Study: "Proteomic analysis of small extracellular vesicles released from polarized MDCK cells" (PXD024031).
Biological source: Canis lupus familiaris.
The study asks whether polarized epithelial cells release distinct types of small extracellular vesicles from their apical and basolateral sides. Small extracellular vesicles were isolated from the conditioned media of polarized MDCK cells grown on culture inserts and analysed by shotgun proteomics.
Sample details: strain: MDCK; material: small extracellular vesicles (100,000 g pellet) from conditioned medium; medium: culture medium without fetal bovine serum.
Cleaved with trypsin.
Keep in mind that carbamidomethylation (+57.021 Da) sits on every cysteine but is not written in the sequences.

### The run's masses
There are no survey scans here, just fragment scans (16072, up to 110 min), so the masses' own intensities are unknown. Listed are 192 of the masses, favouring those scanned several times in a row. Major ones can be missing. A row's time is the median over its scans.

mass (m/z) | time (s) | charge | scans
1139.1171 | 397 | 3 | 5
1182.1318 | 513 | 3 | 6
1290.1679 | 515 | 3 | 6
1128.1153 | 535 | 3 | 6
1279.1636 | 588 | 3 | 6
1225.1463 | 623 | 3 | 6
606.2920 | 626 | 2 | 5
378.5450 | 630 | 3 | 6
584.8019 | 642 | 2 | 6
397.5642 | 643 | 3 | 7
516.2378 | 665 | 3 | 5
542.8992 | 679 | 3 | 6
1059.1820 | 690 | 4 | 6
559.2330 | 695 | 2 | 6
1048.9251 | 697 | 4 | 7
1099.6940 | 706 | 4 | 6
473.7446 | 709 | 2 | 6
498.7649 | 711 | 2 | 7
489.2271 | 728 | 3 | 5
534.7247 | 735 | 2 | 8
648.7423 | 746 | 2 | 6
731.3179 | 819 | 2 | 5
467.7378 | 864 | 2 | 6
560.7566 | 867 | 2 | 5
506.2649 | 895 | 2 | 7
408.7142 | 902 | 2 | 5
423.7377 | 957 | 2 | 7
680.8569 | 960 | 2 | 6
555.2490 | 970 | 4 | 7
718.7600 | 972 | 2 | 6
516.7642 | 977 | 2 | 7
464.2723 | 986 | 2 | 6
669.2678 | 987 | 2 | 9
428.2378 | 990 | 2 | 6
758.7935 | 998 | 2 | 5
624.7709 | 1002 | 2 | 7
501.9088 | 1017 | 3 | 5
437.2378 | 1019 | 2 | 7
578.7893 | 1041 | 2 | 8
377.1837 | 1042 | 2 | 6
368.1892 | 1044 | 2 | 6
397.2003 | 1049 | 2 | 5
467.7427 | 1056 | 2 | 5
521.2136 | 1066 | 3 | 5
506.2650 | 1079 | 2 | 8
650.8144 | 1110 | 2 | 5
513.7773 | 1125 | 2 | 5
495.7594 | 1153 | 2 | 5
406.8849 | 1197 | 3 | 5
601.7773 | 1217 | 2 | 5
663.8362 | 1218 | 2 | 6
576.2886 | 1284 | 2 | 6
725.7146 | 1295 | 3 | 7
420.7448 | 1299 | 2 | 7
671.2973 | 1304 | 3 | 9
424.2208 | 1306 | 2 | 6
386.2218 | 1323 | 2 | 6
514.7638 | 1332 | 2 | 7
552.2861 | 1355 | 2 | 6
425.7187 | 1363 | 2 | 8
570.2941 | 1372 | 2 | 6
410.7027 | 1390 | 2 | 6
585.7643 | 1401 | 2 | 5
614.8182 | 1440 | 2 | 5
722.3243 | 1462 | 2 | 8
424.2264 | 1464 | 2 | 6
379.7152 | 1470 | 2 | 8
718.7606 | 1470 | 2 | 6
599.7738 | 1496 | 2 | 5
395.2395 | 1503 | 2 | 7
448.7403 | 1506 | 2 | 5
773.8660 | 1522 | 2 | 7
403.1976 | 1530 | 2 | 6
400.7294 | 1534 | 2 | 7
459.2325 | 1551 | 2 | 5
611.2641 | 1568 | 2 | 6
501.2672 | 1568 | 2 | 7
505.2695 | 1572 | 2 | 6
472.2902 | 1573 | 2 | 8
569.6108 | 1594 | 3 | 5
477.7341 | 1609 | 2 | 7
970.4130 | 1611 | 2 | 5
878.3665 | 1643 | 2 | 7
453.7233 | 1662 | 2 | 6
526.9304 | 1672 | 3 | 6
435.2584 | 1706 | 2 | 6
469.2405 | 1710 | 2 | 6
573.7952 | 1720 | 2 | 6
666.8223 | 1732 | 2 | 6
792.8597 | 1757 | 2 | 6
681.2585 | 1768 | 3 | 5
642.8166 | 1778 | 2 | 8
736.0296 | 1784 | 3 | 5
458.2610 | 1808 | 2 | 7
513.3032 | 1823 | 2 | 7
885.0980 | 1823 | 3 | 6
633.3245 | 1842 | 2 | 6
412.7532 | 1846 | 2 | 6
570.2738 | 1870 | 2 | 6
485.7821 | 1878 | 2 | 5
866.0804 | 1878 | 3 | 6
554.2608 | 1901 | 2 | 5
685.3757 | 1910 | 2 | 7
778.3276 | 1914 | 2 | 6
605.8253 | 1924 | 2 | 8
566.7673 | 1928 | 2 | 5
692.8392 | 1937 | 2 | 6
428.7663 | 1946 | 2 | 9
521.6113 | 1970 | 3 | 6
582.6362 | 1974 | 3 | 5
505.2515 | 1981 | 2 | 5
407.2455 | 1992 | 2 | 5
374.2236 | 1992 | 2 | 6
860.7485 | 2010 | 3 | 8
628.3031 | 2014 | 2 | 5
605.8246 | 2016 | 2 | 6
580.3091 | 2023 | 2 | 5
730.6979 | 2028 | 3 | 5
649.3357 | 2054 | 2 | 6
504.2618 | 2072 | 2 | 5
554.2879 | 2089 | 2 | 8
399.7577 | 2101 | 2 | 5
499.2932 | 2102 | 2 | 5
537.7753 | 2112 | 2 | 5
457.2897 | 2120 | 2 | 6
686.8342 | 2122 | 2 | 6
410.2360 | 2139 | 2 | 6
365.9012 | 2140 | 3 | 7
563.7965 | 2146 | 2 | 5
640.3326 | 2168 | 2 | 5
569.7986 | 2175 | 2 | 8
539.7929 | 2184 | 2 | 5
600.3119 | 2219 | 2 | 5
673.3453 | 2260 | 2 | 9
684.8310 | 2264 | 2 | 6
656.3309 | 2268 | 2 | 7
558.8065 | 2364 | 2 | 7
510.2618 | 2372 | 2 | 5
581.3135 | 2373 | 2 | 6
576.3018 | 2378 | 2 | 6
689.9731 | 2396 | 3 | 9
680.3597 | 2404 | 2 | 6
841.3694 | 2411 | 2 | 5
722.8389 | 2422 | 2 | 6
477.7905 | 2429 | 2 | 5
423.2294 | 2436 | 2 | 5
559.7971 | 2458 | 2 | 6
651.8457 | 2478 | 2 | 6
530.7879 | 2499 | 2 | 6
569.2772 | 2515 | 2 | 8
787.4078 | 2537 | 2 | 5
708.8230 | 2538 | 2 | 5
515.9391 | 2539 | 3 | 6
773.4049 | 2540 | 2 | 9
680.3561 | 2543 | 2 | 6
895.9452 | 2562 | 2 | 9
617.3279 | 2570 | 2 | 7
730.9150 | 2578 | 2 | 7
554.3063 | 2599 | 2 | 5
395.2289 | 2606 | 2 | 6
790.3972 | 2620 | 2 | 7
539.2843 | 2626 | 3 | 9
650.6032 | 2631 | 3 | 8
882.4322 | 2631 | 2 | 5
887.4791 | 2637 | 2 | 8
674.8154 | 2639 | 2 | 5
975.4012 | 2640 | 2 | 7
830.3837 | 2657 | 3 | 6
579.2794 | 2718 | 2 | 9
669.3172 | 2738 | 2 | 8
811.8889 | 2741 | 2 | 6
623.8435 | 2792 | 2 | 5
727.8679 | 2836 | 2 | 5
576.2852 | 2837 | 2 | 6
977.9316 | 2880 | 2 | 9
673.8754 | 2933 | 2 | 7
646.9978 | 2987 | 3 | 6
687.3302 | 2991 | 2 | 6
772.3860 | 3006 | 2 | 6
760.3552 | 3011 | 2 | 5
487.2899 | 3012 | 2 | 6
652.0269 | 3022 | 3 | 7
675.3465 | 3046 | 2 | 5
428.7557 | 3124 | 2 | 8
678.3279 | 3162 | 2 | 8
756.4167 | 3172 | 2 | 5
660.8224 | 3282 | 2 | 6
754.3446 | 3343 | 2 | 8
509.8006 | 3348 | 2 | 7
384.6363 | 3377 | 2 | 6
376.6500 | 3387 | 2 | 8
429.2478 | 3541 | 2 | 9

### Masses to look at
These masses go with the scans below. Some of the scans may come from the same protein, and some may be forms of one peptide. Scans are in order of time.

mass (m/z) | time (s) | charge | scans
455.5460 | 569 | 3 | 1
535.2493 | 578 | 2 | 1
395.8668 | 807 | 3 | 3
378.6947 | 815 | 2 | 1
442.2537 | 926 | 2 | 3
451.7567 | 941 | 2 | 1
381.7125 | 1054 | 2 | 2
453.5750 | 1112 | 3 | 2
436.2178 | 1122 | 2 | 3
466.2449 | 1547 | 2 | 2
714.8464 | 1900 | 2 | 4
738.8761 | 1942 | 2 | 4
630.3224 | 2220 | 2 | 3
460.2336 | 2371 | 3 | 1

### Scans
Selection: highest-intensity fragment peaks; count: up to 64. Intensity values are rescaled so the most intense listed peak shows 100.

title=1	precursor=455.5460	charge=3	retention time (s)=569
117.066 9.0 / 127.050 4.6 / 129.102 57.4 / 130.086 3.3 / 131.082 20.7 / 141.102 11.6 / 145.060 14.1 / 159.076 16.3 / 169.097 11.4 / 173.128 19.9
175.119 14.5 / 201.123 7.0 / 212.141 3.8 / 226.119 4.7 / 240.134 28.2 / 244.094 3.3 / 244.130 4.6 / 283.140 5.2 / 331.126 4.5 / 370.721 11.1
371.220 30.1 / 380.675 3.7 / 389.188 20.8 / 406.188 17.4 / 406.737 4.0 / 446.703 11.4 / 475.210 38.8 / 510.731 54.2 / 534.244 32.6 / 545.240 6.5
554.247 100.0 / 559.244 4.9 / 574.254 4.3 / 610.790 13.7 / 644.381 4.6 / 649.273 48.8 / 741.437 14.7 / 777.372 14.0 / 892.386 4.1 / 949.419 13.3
Explained peaks:
554.25 y10^2
510.73 y9^2
649.27 y5
475.21 y8^2
534.24 y4
240.13 b3-18
389.19 y6^2
131.08 internal SA-28
173.13 internal SL-28
406.19 y3
159.08 internal SA
175.12 y1
145.06 b2
777.37 y6
610.79 y11^2
949.42 y8
446.70 y7^2
117.07 a2
201.12 internal SL
545.24 y10-18^2
244.13 internal DK
127.05 b2-18
331.13 internal SAGD
892.39 y7
380.68 y6-17^2
244.09 internal DQ
Candidates: {"GSLSAGDKDQACR": "99%"}

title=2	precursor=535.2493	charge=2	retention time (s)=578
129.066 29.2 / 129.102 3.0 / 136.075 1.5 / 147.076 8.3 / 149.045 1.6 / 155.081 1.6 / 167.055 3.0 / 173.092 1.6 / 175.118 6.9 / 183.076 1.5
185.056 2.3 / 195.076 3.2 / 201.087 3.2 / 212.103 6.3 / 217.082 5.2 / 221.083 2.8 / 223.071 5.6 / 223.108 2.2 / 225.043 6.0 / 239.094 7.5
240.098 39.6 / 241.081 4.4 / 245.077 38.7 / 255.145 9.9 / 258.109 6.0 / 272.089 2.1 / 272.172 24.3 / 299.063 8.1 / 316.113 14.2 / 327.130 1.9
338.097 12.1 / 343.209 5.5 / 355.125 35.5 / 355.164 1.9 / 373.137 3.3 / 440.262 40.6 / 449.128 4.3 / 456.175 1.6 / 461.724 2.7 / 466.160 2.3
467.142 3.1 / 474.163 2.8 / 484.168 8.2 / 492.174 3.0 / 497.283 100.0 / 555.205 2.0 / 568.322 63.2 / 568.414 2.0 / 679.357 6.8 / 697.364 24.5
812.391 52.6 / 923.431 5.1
Explained peaks:
497.28 y5
568.32 y6
812.39 y8
440.26 y4
240.10 b2-18
245.08 internal DE
355.13 b3-18
129.07 internal AG
697.36 y7
272.17 y2
316.11 internal DEA
255.15 y2-17
484.17 b4-18
175.12 y1
679.36 y7-18
258.11 b2
343.21 y3
217.08 internal DE-28
923.43 y9-17
241.08 b2-17
373.14 b3
201.09 internal EA
461.72 y9-18^2
555.21 b5-18
355.16 internal EAGP
173.09 internal EA-28
155.08 internal GP
183.08 internal EA-18
Candidates: {"EQDEAGPAPR": "99%"}

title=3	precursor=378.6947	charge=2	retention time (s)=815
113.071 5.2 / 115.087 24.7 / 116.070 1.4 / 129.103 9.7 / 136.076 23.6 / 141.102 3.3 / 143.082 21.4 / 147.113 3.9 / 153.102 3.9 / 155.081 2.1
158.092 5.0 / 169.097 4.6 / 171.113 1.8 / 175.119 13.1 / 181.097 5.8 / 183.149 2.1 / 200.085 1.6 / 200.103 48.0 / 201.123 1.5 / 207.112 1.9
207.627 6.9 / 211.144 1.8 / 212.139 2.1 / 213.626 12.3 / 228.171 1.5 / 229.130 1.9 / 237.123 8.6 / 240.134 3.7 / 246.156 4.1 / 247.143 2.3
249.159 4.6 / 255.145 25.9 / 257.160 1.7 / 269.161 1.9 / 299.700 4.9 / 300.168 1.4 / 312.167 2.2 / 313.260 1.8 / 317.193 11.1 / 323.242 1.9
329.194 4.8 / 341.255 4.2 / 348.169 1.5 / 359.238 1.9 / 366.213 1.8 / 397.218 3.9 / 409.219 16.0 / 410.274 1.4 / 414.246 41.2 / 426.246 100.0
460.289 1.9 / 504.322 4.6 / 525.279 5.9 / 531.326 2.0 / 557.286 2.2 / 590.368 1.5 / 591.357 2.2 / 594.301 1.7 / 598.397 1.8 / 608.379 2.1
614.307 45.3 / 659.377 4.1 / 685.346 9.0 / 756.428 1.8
Explained peaks:
426.25 y4
200.10 b3
614.31 y6
255.15 y2-17
115.09 a2
143.08 b2
409.22 y4-17
175.12 y1
213.63 y4^2
685.35 y7
158.09 y1-17
329.19 y3
312.17 y3-17
557.29 y5
155.08 internal PG
Candidates: {"AAGMPGPR": "99%"}

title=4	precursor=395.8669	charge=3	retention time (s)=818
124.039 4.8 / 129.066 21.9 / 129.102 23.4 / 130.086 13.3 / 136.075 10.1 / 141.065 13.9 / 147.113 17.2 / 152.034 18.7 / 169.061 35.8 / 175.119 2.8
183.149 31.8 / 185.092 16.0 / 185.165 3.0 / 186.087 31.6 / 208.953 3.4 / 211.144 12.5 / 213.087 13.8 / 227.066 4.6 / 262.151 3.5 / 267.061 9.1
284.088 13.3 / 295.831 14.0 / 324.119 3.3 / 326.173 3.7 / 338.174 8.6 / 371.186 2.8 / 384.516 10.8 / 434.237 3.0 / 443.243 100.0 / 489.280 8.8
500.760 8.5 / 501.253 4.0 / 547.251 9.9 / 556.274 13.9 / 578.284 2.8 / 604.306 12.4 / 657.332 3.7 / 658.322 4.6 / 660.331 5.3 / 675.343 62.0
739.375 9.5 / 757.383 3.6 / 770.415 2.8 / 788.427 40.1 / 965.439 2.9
Explained peaks:
443.24 y8^2
675.34 y6
788.43 y7
169.06 b2-17
183.15 internal PL-28
186.09 b2
129.10 y1-18
147.11 y1
185.09 internal DP-28
295.83 y8^3
556.27 y10-17^2
213.09 internal DP
284.09 b3-17
130.09 y1-17
211.14 internal PL
604.31 y5
489.28 y4
338.17 y6^2
500.76 y9^2
658.32 y6-17
326.17 internal DPL
657.33 y6-18
434.24 y8-18^2
770.42 y7-18
Candidates: {"GQDPLADRGEK": "99%"}

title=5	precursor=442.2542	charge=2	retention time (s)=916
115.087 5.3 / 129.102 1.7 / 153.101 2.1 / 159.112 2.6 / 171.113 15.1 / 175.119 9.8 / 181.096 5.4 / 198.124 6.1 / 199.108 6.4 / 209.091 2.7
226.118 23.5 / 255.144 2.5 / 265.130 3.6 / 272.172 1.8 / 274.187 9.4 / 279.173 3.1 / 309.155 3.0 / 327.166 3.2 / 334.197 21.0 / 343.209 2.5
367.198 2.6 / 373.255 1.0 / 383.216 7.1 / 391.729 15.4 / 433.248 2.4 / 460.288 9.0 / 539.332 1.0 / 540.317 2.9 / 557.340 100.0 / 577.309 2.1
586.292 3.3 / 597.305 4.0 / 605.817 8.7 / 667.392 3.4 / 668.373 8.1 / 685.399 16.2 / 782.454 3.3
Explained peaks:
557.34 y5
226.12 internal PQ
334.20 y6-18^2
685.40 y6
391.73 y7^2
171.11 a2
175.12 y1
274.19 y2
460.29 y4
668.37 y6-17
383.22 y7-17^2
199.11 b2
198.12 internal PQ-28
181.10 b2-18
667.39 y6-18
782.45 y7
327.17 b3
279.17 y5^2
309.16 b3-18
540.32 y5-17
433.25 precursor-18^2
539.33 y5-18
373.26 y3
Candidates: {"TPQPSVVR": "99%"}

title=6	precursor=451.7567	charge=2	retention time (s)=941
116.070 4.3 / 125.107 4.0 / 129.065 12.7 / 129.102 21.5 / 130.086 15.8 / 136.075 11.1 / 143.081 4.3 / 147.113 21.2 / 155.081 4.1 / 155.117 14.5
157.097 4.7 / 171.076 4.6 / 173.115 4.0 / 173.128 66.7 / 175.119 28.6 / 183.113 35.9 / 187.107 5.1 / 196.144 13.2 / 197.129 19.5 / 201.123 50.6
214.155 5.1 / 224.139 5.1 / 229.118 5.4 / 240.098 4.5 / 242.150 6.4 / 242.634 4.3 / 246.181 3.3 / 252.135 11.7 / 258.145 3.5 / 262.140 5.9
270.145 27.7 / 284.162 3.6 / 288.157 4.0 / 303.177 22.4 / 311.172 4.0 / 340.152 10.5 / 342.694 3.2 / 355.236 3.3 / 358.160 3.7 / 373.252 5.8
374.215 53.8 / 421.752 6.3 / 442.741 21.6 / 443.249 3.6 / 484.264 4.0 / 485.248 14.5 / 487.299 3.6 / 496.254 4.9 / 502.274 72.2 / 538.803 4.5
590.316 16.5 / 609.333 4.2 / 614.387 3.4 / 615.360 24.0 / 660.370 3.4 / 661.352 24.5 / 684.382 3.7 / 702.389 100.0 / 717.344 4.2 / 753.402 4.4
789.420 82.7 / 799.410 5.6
Explained peaks:
702.39 y7
789.42 y8
502.27 y5
173.13 a2
374.22 y4
201.12 b2
183.11 b2-18
175.12 y1
270.15 b3-18
615.36 y6
303.18 y3
485.25 y5-17
129.07 internal AG
242.15 internal LQ
214.16 internal LQ-28
288.16 b3
684.38 y7-18
342.69 y7-18^2
Candidates: {"LSSLQAGAR": "99%"}

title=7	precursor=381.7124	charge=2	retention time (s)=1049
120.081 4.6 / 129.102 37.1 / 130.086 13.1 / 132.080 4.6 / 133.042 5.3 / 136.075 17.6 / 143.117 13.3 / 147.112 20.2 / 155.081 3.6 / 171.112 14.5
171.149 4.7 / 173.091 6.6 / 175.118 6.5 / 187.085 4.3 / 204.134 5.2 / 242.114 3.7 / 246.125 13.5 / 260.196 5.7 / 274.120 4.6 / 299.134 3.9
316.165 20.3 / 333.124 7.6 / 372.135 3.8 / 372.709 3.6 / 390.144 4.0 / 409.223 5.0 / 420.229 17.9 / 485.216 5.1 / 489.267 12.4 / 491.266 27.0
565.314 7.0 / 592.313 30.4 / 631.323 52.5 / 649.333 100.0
Explained peaks:
649.33 y6
631.32 y6-18
129.10 y1-18
592.31 y5
491.27 y4
316.17 y6-18^2
147.11 y1
420.23 y3
171.11 b2
246.13 internal CL-28
143.12 a2
130.09 y1-17
333.12 internal TAC
173.09 internal TA
260.20 y2
133.04 Imm-C(cam)
485.22 b5-18
274.12 internal CL
390.14 internal GTAC
372.71 precursor-18^2
155.08 internal TA-18
Candidates: {"LGTACLK": "99%"}

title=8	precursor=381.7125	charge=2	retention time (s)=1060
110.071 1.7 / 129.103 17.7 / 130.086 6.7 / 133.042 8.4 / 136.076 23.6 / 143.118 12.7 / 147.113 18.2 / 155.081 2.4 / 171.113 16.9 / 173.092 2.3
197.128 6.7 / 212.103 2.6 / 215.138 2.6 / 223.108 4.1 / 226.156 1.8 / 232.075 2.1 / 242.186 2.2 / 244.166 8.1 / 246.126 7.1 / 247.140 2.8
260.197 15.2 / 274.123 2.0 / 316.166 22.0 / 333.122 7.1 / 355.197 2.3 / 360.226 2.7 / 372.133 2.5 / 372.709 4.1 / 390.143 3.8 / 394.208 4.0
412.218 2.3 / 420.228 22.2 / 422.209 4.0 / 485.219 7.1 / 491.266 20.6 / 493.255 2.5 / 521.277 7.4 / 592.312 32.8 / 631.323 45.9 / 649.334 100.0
The same precursor as scan 7 and at about the same time. The peaks in common include scan 7's b2, y1, y2, y3, y4, y5 and y6.
Explained peaks:
649.33 y6
631.32 y6-18
592.31 y5
420.23 y3
316.17 y6-18^2
491.27 y4
147.11 y1
129.10 y1-18
171.11 b2
260.20 y2
143.12 a2
133.04 Imm-C(cam)
244.17 a3
246.13 internal CL-28
333.12 internal TAC
485.22 b5-18
130.09 y1-17
372.71 precursor-18^2
390.14 internal GTAC
155.08 internal TA-18
173.09 internal TA
242.19 y2-18
232.08 internal AC
274.12 internal CL
Candidates: {"LGTACLK": "99%"}

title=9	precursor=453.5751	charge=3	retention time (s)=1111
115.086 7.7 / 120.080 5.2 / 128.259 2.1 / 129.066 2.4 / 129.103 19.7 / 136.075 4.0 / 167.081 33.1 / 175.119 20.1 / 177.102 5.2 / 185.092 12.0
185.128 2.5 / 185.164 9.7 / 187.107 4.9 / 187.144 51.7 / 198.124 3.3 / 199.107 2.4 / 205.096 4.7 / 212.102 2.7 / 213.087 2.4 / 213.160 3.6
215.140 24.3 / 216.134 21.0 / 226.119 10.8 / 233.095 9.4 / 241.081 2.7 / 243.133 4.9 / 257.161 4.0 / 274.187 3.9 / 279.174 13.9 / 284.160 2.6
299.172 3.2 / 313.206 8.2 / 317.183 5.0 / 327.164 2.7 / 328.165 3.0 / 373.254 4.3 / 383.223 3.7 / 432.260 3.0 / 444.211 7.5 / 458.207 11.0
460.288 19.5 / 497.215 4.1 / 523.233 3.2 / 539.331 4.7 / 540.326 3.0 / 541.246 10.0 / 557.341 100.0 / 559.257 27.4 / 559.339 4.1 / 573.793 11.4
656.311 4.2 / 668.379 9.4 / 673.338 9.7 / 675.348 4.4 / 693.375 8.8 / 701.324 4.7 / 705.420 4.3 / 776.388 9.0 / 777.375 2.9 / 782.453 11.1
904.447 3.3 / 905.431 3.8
Relative to scan 5, the neutral mass is about 475.21 Da heavier. The peaks in common include that scan's y1, y2, y3, y4, y5, y5^2 and y7.
Explained peaks:
557.34 y5
167.08 internal PS-18
559.26 b5-18
216.13 internal SK
175.12 y1
460.29 y4
279.17 y5^2
185.09 internal PS
782.45 y7
458.21 b4-18
226.12 internal PQ
668.38 y6-17
233.10 a2
317.18 internal SKT
187.11 internal SV
539.33 y5-18
373.25 y3
656.31 b6-18
257.16 y2-17
274.19 y2
198.12 internal PQ-28
299.17 internal SKT-18
327.16 internal TPQ
284.16 internal PSV
199.11 internal TP
Candidates: {"EMSKTPQPSVVR": "99%"}

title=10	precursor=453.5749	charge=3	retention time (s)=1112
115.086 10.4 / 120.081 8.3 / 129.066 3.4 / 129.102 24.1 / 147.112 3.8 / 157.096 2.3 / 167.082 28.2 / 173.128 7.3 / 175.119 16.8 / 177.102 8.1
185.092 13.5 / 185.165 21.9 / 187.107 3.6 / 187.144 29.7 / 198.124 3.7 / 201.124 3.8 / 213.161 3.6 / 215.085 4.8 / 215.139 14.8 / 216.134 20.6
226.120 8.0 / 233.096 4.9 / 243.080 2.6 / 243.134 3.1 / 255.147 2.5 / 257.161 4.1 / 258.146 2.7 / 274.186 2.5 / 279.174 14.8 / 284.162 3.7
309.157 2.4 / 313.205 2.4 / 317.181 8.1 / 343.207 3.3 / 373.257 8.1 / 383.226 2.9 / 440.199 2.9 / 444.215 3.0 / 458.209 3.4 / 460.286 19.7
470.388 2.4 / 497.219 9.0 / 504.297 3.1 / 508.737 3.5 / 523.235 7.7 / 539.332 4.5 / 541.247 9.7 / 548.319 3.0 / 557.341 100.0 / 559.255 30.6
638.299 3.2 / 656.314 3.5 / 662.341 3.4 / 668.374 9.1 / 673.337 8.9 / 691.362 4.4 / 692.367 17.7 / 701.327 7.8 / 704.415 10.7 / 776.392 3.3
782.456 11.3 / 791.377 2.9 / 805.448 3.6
The same precursor as scan 9 and at about the same time. Recurring here: that scan's y1, y2, y3, y4, y5, y5^2 and y7.
Explained peaks:
557.34 y5
559.26 b5-18
460.29 y4
175.12 y1
279.17 y5^2
782.46 y7
668.37 y6-17
317.18 internal SKT
373.26 y3
233.10 a2
539.33 y5-18
257.16 y2-17
284.16 internal PSV
656.31 b6-18
458.21 b4-18
343.21 y6^2
383.23 internal PSVV
243.08 b2-18
274.19 y2
Candidates: {"EMSKTPQPSVVR": "99%"}

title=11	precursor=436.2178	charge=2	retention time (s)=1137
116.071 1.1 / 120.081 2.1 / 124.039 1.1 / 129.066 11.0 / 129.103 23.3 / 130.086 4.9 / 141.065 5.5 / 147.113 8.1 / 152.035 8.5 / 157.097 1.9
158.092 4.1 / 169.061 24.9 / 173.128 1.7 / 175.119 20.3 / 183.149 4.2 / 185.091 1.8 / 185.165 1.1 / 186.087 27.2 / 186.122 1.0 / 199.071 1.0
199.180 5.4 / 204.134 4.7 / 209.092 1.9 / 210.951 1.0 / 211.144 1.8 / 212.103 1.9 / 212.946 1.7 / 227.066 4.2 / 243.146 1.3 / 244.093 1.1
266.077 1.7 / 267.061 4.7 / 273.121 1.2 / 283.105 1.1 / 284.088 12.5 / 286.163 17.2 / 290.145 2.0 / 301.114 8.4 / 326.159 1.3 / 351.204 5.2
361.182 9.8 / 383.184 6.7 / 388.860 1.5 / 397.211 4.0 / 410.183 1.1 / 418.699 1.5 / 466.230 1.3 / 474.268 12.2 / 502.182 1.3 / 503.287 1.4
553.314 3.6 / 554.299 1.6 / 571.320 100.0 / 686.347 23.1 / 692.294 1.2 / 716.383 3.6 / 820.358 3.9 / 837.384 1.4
Compared with scan 4, this peptide measures about 314.16 Da lighter. Shared peaks include scan 4's b2. Moved by the same mass, divided by the ion's charge: scan 4's y4 to 175.12 (y1 here), y5 to 290.15 (y2 here), y6 to 361.18 (y3 here), y7 to 474.27 (y4 here), y8^2 to 286.16 (y5^2 here).
Explained peaks:
571.32 y5
186.09 b2
169.06 b2-17
686.35 y6
175.12 y1
286.16 y5^2
284.09 b3-17
474.27 y4
361.18 y3
301.11 b3
183.15 internal PL-28
158.09 a2
397.21 internal DPLA
553.31 y5-18
290.15 y2
211.14 internal PL
554.30 y5-17
273.12 a3
283.11 b3-18
244.09 internal QD
Candidates: {"GQDPLADR": "99%"}

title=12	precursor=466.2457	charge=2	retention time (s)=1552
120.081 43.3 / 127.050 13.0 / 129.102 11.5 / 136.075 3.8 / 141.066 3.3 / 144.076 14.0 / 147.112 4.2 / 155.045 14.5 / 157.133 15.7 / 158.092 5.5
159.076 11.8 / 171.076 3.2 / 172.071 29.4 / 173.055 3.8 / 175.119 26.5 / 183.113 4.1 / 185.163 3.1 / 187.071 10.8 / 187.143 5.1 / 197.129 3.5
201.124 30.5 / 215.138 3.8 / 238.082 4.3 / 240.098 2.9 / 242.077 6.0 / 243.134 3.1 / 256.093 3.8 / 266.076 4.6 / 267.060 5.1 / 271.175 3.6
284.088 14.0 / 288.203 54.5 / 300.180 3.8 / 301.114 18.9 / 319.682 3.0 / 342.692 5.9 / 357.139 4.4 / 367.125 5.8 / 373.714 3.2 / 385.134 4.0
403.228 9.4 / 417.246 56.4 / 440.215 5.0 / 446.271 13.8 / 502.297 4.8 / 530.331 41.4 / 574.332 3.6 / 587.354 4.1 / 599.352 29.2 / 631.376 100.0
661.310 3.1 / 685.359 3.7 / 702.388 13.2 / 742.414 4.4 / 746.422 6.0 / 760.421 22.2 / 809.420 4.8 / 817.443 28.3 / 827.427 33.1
Explained peaks:
631.38 y5
417.25 y3
288.20 y2
530.33 y4
172.07 b2
817.44 y7
175.12 y1
760.42 y6
301.11 b3
155.05 b2-17
144.08 a2
284.09 b3-17
159.08 internal GE-28
187.07 internal GE
158.09 y1-17
187.14 internal TI-28
742.41 y6-18
385.13 b4-17
215.14 internal TI
271.18 y2-17
197.13 internal TI-18
243.13 internal IE
Candidates: {"NGETIELR": "99%"}

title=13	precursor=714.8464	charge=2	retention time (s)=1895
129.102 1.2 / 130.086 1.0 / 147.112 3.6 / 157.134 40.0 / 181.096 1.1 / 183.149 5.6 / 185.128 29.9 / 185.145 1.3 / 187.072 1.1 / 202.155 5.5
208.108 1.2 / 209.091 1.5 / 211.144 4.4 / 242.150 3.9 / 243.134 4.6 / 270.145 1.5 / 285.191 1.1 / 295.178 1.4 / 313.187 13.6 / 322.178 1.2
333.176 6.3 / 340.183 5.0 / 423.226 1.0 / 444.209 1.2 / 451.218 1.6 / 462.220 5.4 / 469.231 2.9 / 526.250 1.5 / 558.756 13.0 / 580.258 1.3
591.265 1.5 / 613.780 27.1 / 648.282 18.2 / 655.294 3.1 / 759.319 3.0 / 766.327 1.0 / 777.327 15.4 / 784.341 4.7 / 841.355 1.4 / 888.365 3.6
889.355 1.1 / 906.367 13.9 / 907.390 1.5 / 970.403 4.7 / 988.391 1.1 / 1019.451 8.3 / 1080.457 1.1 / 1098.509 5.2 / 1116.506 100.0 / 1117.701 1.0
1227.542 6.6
Explained peaks:
1116.51 y10
157.13 a2
185.13 b2
613.78 y11-18^2
648.28 y6
777.33 y7
906.37 y8
313.19 b3
558.76 y10^2
1019.45 y9
1227.54 y11-17
333.18 y3
183.15 internal PL-28
462.22 y4
340.18 internal PLE
243.13 internal LE
211.14 internal PL
242.15 internal LQ
888.37 y8-18
147.11 y1
655.29 internal PLEEGE
759.32 y7-18
469.23 internal PLEE
591.27 y5
526.25 internal PLEEG
295.18 b3-18
129.10 y1-18
322.18 internal PLE-18
444.21 y4-18
285.19 a3
187.07 internal EG
130.09 y1-17
Candidates: {"ALQPLEEGEEGEK": "99%"}

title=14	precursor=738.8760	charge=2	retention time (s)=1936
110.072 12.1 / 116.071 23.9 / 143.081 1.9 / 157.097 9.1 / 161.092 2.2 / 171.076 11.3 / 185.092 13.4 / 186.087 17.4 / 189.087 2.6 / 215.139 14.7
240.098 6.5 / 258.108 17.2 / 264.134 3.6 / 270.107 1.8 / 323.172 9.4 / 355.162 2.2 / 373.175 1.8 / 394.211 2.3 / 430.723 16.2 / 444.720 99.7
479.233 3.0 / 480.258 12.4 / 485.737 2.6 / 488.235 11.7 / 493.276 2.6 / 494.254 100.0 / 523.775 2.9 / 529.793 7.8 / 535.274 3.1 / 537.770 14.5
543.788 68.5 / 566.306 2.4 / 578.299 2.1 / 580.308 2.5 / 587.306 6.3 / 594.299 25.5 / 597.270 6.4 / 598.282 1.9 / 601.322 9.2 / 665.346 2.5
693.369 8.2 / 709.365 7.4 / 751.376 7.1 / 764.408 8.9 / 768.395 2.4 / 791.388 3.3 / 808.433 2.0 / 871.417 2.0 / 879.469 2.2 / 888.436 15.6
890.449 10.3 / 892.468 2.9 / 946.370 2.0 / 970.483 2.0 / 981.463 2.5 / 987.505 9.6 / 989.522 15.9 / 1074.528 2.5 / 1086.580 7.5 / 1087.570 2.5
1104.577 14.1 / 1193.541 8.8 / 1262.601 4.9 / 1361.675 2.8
Explained peaks:
543.79 y11-18^2
116.07 y1
258.11 b3-18
989.52 y10-18
215.14 y2
1104.58 y11
110.07 Imm-H
171.08 b2-18
323.17 internal PPQ
601.32 y12^2
1086.58 y11-18
709.37 y7
751.38 b8-17
1262.60 b13
1361.68 b14
493.28 internal PPQAV
189.09 b2
1087.57 y11-17
768.40 b8
394.21 internal PPQA
161.09 a2
355.16 b4-18
879.47 y9
808.43 y8
598.28 b6
373.18 b4
Candidates: {"STSPPQAVGSNHVVP": "99%"}

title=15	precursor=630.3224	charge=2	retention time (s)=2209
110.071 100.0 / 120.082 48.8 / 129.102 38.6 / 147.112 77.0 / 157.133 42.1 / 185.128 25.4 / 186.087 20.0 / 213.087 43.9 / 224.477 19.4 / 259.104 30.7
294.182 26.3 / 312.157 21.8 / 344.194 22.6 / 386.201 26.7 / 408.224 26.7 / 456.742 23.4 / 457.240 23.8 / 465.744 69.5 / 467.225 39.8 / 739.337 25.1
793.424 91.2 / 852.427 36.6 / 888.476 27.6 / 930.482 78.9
Explained peaks:
110.07 Imm-H
793.42 y7
930.48 y8
147.11 y1
465.74 y8^2
120.08 Imm-F
213.09 b2-18
467.23 b4
129.10 y1-18
852.43 b8
386.20 internal TGNI
408.22 y3
294.18 y2
739.34 b7
457.24 y8-18^2 M+1
456.74 y8-18^2
312.16 b3-18
Candidates: {"(ac)-TSVHTGNINFK": "99%"}

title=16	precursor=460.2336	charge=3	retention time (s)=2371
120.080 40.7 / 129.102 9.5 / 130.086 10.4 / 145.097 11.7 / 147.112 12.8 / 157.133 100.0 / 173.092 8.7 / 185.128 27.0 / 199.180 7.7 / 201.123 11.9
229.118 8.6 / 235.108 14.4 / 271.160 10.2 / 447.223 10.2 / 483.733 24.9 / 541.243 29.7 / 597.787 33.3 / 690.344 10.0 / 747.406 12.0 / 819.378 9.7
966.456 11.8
Explained peaks:
157.13 a2
120.08 Imm-F
597.79 y10^2
541.24 y9^2
185.13 b2
483.73 y8^2
147.11 y1
201.12 internal LD-28
966.46 y8
130.09 y1-17
447.22 y4
690.34 y6
819.38 y7
129.10 y1-18
229.12 internal LD
Candidates: {"ALLDFEDKNGEK": "99%"}

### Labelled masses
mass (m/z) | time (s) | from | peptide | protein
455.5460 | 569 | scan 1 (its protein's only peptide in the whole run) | GSLSAGDKDQACR | PTGIS (rests on one peptide)
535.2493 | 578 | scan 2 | EQDEAGPAPR | TINAGL1
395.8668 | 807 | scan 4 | GQDPLADRGEK | MVP
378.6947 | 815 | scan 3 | AAGMPGPR | MVP
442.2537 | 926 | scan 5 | TPQPSVVR | MVP
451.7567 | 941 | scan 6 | LSSLQAGAR | TCN2
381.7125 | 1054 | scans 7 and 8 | LGTACLK | TCN2
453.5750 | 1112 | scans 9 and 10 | EMSKTPQPSVVR | MVP
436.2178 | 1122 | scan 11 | GQDPLADR | MVP
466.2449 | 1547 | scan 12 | NGETIELR | TCN2
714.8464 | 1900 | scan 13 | ALQPLEEGEEGEK | MVP
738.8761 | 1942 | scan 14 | STSPPQAVGSNHVVP | MVP
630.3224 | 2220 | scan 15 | (ac)-TSVHTGNINFK | CTNNA1
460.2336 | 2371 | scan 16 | ALLDFEDKNGEK | MVP

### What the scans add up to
- Scans 3, 4, 5, 9, 10, 11, 13, 14 and 16: 8 peptides of Major vault protein (MVP, A0A8C0SNT7). These scans cover residues 125-136, 336-348, 430-452, 862-869 and 876-890 of its 890 residues.
- Scans 6, 7, 8 and 12: 3 peptides of Transcobalamin-2 (TCN2, A0A8C0RQ11). These scans cover residues 60-68, 268-274 and 421-428 of its 432 residues.